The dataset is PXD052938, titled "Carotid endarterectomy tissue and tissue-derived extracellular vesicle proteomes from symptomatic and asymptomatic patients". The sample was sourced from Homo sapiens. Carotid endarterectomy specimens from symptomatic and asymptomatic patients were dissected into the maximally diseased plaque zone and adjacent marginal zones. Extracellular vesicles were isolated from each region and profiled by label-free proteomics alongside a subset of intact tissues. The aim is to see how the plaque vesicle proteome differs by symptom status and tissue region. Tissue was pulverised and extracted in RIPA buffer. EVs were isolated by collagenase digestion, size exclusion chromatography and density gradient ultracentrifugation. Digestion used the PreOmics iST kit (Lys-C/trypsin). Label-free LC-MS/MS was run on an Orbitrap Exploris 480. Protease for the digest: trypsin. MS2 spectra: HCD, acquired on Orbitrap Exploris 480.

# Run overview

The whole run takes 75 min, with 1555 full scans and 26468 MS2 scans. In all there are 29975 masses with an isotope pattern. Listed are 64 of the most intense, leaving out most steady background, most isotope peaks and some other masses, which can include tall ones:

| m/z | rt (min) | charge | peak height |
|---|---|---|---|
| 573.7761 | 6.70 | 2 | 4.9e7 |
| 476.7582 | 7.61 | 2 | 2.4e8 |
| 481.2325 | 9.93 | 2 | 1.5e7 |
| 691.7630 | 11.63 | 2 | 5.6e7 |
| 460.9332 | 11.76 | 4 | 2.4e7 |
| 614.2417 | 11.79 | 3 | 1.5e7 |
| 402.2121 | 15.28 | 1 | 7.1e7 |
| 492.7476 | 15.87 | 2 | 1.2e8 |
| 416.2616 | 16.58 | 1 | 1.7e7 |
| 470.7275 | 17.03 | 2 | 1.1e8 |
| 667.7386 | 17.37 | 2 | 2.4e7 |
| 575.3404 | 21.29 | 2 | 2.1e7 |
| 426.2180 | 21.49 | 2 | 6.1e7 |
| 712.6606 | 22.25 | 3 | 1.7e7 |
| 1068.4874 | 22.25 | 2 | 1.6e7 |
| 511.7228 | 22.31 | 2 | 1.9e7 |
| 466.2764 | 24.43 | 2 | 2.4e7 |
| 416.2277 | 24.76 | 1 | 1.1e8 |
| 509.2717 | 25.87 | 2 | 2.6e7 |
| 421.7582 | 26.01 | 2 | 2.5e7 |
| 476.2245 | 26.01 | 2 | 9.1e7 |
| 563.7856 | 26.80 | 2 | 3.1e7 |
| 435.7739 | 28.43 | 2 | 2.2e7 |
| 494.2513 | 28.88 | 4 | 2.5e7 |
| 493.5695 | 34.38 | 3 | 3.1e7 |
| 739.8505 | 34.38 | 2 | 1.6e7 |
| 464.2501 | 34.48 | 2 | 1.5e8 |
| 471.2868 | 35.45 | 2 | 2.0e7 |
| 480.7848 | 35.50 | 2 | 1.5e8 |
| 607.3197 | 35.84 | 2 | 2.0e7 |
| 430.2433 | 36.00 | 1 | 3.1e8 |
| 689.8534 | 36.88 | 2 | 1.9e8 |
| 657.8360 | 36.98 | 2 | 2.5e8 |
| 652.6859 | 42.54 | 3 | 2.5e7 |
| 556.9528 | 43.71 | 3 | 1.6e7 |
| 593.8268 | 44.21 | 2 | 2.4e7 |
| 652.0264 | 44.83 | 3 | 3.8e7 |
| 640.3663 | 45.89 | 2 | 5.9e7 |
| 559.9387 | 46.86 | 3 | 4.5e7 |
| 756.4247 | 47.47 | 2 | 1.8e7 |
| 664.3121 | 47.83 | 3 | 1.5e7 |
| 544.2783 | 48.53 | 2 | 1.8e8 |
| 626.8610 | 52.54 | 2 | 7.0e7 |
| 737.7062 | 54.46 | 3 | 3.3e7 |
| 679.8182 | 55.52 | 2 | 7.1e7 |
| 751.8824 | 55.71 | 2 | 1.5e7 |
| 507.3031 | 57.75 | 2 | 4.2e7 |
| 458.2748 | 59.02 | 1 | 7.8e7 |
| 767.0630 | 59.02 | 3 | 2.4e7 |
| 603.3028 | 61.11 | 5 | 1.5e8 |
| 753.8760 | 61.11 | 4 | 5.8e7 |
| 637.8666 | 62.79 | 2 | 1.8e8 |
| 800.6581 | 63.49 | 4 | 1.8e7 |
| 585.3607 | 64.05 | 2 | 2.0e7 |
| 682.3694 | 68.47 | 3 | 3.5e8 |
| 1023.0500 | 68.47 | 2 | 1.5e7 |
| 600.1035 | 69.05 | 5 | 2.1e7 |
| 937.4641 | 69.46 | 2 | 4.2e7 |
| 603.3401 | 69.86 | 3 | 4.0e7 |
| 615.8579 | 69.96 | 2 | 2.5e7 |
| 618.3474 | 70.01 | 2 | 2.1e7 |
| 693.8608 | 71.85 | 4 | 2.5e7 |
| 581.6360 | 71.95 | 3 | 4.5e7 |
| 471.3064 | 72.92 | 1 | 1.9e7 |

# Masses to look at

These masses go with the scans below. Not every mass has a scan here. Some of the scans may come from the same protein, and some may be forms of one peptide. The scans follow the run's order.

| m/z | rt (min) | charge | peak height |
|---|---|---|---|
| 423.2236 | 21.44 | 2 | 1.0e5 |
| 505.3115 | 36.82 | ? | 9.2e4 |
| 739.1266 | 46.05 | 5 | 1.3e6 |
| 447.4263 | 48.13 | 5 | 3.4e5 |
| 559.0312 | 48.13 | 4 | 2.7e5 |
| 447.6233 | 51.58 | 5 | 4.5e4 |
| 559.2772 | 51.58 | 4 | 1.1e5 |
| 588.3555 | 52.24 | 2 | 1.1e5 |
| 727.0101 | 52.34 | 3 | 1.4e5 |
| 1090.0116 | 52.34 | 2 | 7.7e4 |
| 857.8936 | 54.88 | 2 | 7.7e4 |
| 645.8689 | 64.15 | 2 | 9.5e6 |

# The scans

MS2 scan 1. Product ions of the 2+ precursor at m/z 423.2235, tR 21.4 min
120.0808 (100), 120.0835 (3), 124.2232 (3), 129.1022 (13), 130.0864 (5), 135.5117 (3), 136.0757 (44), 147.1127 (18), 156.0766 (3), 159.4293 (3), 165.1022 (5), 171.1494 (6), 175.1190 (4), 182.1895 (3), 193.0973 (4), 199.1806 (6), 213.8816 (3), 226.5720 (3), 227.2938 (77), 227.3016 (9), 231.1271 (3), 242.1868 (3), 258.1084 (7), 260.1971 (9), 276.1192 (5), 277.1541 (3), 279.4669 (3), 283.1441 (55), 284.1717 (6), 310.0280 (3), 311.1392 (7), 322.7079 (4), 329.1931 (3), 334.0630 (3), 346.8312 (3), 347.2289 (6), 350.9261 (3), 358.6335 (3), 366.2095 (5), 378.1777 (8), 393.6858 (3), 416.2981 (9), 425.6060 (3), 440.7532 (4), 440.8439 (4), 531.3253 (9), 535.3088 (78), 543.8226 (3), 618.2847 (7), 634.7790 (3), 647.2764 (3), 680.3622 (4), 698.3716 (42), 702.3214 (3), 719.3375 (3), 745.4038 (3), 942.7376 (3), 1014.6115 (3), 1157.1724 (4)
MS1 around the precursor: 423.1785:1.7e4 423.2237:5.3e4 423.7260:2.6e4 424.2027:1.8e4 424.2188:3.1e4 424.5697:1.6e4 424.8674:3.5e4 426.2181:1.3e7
Marked peaks:
147.1127 → y1
260.1971 → y2
347.2289 → y3
535.3088 → y5
698.3716 → y6
311.1392 → b2
129.1022 → y1-H2O
130.0864 → y1-NH3
242.1868 → y2-H2O
680.3622 → y6-H2O
283.1441 → a2
258.1084 → STS-H2O internal
276.1192 → STS internal
120.0808 → imm. F
136.0757 → imm. Y
Putative peptide: FYSTSLK
Chance of being right: 0.98
From: Immunoglobulin heavy variable 2-70D (IGHV2-70D, A0A0C4DH43)

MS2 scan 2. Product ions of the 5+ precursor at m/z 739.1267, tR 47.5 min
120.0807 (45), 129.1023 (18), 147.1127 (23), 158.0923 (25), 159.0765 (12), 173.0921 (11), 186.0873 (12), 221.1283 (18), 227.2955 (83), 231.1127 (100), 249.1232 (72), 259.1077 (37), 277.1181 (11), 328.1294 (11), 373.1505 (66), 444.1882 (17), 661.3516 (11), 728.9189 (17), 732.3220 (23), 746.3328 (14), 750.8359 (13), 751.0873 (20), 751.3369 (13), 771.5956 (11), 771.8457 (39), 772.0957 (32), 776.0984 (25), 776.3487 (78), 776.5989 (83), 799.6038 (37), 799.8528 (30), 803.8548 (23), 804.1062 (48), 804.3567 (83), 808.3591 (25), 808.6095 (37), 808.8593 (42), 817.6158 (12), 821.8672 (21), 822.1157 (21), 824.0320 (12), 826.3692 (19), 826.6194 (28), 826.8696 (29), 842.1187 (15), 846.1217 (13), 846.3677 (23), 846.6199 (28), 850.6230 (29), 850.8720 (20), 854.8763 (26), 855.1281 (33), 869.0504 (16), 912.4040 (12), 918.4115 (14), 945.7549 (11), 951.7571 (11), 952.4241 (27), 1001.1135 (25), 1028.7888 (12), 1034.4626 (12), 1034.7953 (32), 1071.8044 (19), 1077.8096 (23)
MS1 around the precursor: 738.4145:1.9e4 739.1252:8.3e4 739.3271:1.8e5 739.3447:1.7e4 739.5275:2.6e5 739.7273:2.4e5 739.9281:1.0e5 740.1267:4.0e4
Marked peaks: none
Putative peptide: no confident match

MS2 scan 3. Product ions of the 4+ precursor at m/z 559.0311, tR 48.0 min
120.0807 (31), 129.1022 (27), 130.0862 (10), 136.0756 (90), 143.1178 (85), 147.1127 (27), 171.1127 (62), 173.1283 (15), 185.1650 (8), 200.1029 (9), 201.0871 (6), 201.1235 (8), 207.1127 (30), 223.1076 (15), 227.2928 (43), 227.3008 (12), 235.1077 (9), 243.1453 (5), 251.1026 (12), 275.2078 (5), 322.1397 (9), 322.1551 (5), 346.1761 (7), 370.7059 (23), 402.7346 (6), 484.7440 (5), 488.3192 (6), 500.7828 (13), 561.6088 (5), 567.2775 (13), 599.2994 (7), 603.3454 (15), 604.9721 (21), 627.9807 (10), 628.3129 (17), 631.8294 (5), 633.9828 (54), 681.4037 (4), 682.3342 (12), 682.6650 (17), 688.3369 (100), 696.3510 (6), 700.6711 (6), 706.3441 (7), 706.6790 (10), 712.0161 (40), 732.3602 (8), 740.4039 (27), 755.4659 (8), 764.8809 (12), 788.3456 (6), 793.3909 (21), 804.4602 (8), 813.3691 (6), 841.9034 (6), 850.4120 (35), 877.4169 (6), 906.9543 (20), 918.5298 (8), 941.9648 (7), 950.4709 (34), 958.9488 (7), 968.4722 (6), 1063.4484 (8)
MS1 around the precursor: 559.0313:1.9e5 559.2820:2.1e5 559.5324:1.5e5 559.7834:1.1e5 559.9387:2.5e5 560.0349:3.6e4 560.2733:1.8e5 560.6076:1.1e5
Marked peaks:
147.1127 → y1
275.2078 → y2
488.3192 → y4
603.3454 → y5
740.4039 → y6
370.7059 → y6^2
500.7828 → y8^2
631.8294 → y10^2
696.3510 → y11^2
764.8809 → y12^2
793.3909 → y13^2
850.4120 → y14^2
567.2775 → y14^3
906.9543 → y15^2
604.9721 → y15^3
950.4709 → y16^2
633.9828 → y16^3
688.3369 → y17^3
712.0161 → y18^3
171.1127 → b2
129.1022 → y1-H2O
130.0862 → y1-NH3
841.9034 → y14-NH3^2
941.9648 → y16-NH3^2
143.1178 → a2
173.1283 → SL-CO internal
201.1235 → SL internal
207.1127 → AY-CO internal
223.1076 → YS-CO internal
235.1077 → AY internal
243.1453 → NK internal
251.1026 → YS internal
322.1397 → AYS internal
120.0807 → imm. F
136.0756 → imm. Y
Putative peptide: VAYSLNGHEFDFIHDVNKK
Chance of being right: 0.99
From: Lactadherin (MFGE8, Q08431)

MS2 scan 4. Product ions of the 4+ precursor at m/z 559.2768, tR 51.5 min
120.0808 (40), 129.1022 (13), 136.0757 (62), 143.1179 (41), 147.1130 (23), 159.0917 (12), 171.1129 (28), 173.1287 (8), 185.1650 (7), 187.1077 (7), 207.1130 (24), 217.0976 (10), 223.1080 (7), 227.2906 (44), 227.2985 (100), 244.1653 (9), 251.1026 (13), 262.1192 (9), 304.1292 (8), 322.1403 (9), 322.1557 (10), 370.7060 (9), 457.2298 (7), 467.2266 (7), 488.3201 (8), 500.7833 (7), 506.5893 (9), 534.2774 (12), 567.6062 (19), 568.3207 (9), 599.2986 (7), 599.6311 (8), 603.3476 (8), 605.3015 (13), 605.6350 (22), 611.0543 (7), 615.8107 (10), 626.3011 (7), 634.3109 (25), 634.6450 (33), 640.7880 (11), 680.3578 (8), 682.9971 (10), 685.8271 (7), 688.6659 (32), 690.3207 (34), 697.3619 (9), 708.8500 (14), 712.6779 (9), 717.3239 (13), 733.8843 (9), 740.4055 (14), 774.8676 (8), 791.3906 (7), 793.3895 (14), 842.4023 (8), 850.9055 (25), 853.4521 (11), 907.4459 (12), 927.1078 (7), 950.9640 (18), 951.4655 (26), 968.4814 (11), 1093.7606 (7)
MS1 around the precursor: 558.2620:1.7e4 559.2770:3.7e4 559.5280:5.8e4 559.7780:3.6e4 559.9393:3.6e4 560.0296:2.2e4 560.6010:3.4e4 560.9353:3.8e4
Relative to scan 3, this peptide measures about 0.98 Da heavier. Recurring here: scan 3's b2, y1, y4, y5, y6, y6^2, y8^2 and y13^2. Moved by the same mass, divided by the ion's charge: that scan's y14^2 to 850.9055, y14^3 to 567.6062, y15^2 to 907.4459, y15^3 to 605.3015, y16^2 to 950.9640.
Marked peaks:
147.1130 → y1
488.3201 → y4
603.3476 → y5
740.4055 → y6
370.7060 → y6^2
500.7833 → y8^2
793.3895 → y13^2
850.9055 → y14^2
567.6062 → y14^3
907.4459 → y15^2
605.3015 → y15^3
950.9640 → y16^2
634.3109 → y16^3
688.6659 → y17^3
171.1129 → b2
129.1022 → y1-H2O
143.1179 → a2
304.1292 → AYS-H2O internal
322.1403 → AYS internal
120.0808 → imm. F
136.0757 → imm. Y
605.6350 → y15^3+i
634.6450 → y16^3+i
951.4655 → y16^2+i
Putative peptide: VAYSLN[Deamidated]GHEFDFIHDVNKK
Chance of being right: 0.98
From: Lactadherin (MFGE8, Q08431)

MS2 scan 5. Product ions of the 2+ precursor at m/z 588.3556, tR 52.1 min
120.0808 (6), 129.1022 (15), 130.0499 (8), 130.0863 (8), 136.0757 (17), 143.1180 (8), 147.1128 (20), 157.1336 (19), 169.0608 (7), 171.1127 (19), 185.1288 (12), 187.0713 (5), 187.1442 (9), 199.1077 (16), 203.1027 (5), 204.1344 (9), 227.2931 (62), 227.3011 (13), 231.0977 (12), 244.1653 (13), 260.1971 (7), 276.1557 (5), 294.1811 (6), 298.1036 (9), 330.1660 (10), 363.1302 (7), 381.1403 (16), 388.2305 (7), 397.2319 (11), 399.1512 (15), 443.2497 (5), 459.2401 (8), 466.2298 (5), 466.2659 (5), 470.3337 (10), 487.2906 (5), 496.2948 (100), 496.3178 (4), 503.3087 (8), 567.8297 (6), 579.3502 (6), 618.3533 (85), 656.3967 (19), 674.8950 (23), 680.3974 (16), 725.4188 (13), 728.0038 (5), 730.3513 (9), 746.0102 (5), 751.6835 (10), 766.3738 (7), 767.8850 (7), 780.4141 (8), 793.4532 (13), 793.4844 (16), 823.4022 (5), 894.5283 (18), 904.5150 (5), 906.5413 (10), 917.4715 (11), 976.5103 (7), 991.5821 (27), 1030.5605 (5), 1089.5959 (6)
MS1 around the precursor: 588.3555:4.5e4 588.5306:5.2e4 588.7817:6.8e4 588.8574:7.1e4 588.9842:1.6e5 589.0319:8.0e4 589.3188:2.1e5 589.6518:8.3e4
Marked peaks:
147.1128 → y1
204.1344 → y2
466.2659 → y4
579.3502 → y5
680.3974 → y6
793.4844 → y7
894.5283 → y8
991.5821 → y9
496.2948 → y9^2
185.1288 → b2
496.3178 → b5
129.1022 → y1-H2O
130.0863 → y1-NH3
487.2906 → y9-H2O^2
157.1336 → a2
136.0757 → imm. Y
Putative peptide: IAPTLTLYVGK
Chance of being right: 0.99
From: Haptoglobin (HP, P00738) (or a close relative)

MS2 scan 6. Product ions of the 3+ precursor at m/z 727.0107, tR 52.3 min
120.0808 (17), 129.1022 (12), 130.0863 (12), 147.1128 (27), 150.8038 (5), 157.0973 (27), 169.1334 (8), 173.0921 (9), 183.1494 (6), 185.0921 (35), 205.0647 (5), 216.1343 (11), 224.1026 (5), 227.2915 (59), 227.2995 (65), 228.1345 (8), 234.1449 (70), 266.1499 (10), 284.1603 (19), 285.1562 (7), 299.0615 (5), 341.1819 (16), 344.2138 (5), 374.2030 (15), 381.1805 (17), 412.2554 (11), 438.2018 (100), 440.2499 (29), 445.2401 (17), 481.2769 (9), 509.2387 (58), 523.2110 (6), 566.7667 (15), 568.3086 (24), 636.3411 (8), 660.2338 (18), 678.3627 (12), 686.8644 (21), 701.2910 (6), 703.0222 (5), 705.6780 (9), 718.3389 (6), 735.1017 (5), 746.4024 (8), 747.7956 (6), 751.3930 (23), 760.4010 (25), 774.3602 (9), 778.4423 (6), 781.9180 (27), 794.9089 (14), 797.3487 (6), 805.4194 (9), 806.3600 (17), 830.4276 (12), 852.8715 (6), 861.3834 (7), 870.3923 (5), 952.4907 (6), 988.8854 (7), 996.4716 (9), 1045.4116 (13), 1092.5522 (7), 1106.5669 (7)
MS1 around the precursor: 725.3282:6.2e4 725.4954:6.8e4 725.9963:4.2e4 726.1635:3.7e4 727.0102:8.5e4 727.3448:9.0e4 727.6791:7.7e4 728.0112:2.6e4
Marked peaks:
147.1128 → y1
234.1449 → y2
381.1805 → y3
438.2018 → y4
509.2387 → y5
660.2338 → y6
1045.4116 → y9
523.2110 → y9^2
701.2910 → y12^2
806.3600 → y14^2
870.3923 → y15^2
185.0921 → b2
284.1603 → b3
341.1819 → b4
440.2499 → b5
568.3086 → b6
778.4423 → b8
636.3411 → b12^2
686.8644 → b13^2
760.4010 → b14^2
129.1022 → y1-H2O
130.0863 → y1-NH3
216.1343 → y2-H2O
374.2030 → y4-CH4SO
445.2401 → y5-CH4SO
774.3602 → y14-CH4SO^2
797.3487 → y14-H2O^2
861.3834 → y15-H2O^2
266.1499 → b3-H2O
751.3930 → b14-H2O^2
157.0973 → a2
412.2554 → a5
705.6780 → precursor-CH4SO^3
205.0647 → GM[Oxidation] internal
228.1345 → VQ internal
285.1562 → GVQ internal
481.2769 → PVGVQ internal
120.0808 → imm. F
Putative peptide: SPVGVQPILNEHTFC[Trioxidation]AGM[Oxidation]SK
Chance of being right: 0.90
From: Haptoglobin (HP, P00738)

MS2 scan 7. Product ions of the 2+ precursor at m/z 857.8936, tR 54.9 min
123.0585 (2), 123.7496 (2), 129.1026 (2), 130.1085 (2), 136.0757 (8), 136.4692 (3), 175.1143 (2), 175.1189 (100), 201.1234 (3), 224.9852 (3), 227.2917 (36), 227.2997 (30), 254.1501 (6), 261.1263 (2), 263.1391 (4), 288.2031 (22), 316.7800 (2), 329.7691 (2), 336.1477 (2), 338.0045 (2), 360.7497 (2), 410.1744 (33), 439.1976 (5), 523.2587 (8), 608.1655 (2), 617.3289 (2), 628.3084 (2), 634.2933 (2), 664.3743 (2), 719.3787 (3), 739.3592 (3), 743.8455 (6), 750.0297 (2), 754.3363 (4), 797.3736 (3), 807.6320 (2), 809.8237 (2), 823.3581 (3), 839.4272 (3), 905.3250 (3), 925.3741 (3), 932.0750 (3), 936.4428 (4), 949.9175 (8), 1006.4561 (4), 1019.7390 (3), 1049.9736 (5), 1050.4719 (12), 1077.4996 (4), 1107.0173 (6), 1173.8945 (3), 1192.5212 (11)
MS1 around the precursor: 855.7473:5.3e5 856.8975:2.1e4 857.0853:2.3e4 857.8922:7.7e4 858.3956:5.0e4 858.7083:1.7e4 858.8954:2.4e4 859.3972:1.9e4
Marked peaks:
175.1189 → y1
288.2031 → y2
439.1976 → y3
925.3741 → y7
1192.5212 → y10
263.1391 → b2
410.1744 → b3
523.2587 → b4
719.3787 → b6
261.1263 → M[Oxidation]L internal
136.0757 → imm. Y
Putative peptide: YVM[Oxidation]LPVADQDQC[Trioxidation]IR
Chance of being right: 0.90
From: Haptoglobin (HP, P00738)

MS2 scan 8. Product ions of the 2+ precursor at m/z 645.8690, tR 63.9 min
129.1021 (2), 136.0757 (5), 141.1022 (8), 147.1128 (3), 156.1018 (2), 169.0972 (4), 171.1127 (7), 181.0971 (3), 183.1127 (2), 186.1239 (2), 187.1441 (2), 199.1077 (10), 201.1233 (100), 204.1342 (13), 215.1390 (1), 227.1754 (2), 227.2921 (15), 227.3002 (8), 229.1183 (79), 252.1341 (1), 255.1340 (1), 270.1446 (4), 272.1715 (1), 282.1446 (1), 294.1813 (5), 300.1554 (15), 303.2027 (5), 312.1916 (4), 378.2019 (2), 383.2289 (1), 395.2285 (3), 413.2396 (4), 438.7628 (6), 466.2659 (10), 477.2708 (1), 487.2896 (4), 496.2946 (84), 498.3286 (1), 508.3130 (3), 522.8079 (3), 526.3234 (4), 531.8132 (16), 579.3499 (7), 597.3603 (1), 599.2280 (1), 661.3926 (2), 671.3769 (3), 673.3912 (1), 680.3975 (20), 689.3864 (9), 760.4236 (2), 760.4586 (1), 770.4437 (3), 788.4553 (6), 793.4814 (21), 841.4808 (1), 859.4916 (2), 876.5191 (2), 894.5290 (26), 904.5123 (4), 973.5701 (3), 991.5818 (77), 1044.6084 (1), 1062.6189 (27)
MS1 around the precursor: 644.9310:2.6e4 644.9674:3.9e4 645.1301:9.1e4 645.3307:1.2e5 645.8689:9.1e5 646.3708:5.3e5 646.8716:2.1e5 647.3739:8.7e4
Against scan 5, the neutral mass is about 115.03 Da heavier. Recurring here: scan 5's y2, y4, y5, y6, y7, y8, y9 and y9^2. Shifted by that mass: scan 5's b2 to 300.1554 (b3 here).
Marked peaks:
147.1128 → y1
204.1342 → y2
303.2027 → y3
466.2659 → y4
579.3499 → y5
680.3975 → y6
793.4814 → y7
894.5290 → y8
991.5818 → y9
496.2946 → y9^2
1062.6189 → y10
531.8132 → y10^2
229.1183 → b2
300.1554 → b3
129.1021 → y1-H2O
186.1239 → y2-H2O
876.5191 → y8-H2O
438.7628 → y8-H2O^2
973.5701 → y9-H2O
487.2896 → y9-H2O^2
1044.6084 → y10-H2O
522.8079 → y10-H2O^2
282.1446 → b3-H2O
201.1233 → a2
141.1022 → AP-CO internal
169.0972 → AP internal
171.1127 → PT-CO internal
181.0971 → PT-H2O internal
187.1441 → TL-CO internal
199.1077 → PT internal
215.1390 → TL internal
252.1341 → APT-H2O internal
270.1446 → APT internal
294.1813 → PTL-H2O internal
312.1916 → PTL internal
378.2019 → TLY internal
383.2289 → IAPT internal
413.2396 → PTLT internal
477.2708 → TLYV internal
526.3234 → PTLTL internal
689.3864 → PTLTLY internal
136.0757 → imm. Y
Putative peptide: DIAPTLTLYVGK
Chance of being right: 0.99
From: Haptoglobin (HP, P00738) (or a close relative)

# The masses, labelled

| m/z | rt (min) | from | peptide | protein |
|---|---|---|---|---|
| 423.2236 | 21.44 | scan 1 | FYSTSLK | IGHV2-70D |
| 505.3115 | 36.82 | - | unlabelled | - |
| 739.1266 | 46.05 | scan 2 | unlabelled | - |
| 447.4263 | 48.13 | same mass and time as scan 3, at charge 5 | VAYSLNGHEFDFIHDVNKK | MFGE8 |
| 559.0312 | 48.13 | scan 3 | VAYSLNGHEFDFIHDVNKK | MFGE8 |
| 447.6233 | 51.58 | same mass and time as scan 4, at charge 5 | VAYSLN[Deamidated]GHEFDFIHDVNKK | MFGE8 |
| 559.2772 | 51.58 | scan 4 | VAYSLN[Deamidated]GHEFDFIHDVNKK | MFGE8 |
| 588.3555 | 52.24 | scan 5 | IAPTLTLYVGK | HP (or a close relative) |
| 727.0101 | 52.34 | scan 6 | SPVGVQPILNEHTFC[Trioxidation]AGM[Oxidation]SK | HP |
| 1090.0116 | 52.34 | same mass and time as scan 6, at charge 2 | SPVGVQPILNEHTFC[Trioxidation]AGM[Oxidation]SK | HP |
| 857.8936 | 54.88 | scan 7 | YVM[Oxidation]LPVADQDQC[Trioxidation]IR | HP |
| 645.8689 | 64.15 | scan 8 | DIAPTLTLYVGK | HP (or a close relative) |

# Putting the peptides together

- Scans 5, 6, 7 and 8: 4 peptides of Haptoglobin (HP, P00738). These scans cover residues 216-227, 298-311 and 326-345 of its 406 residues. 2 of the peptides could also come from a close relative.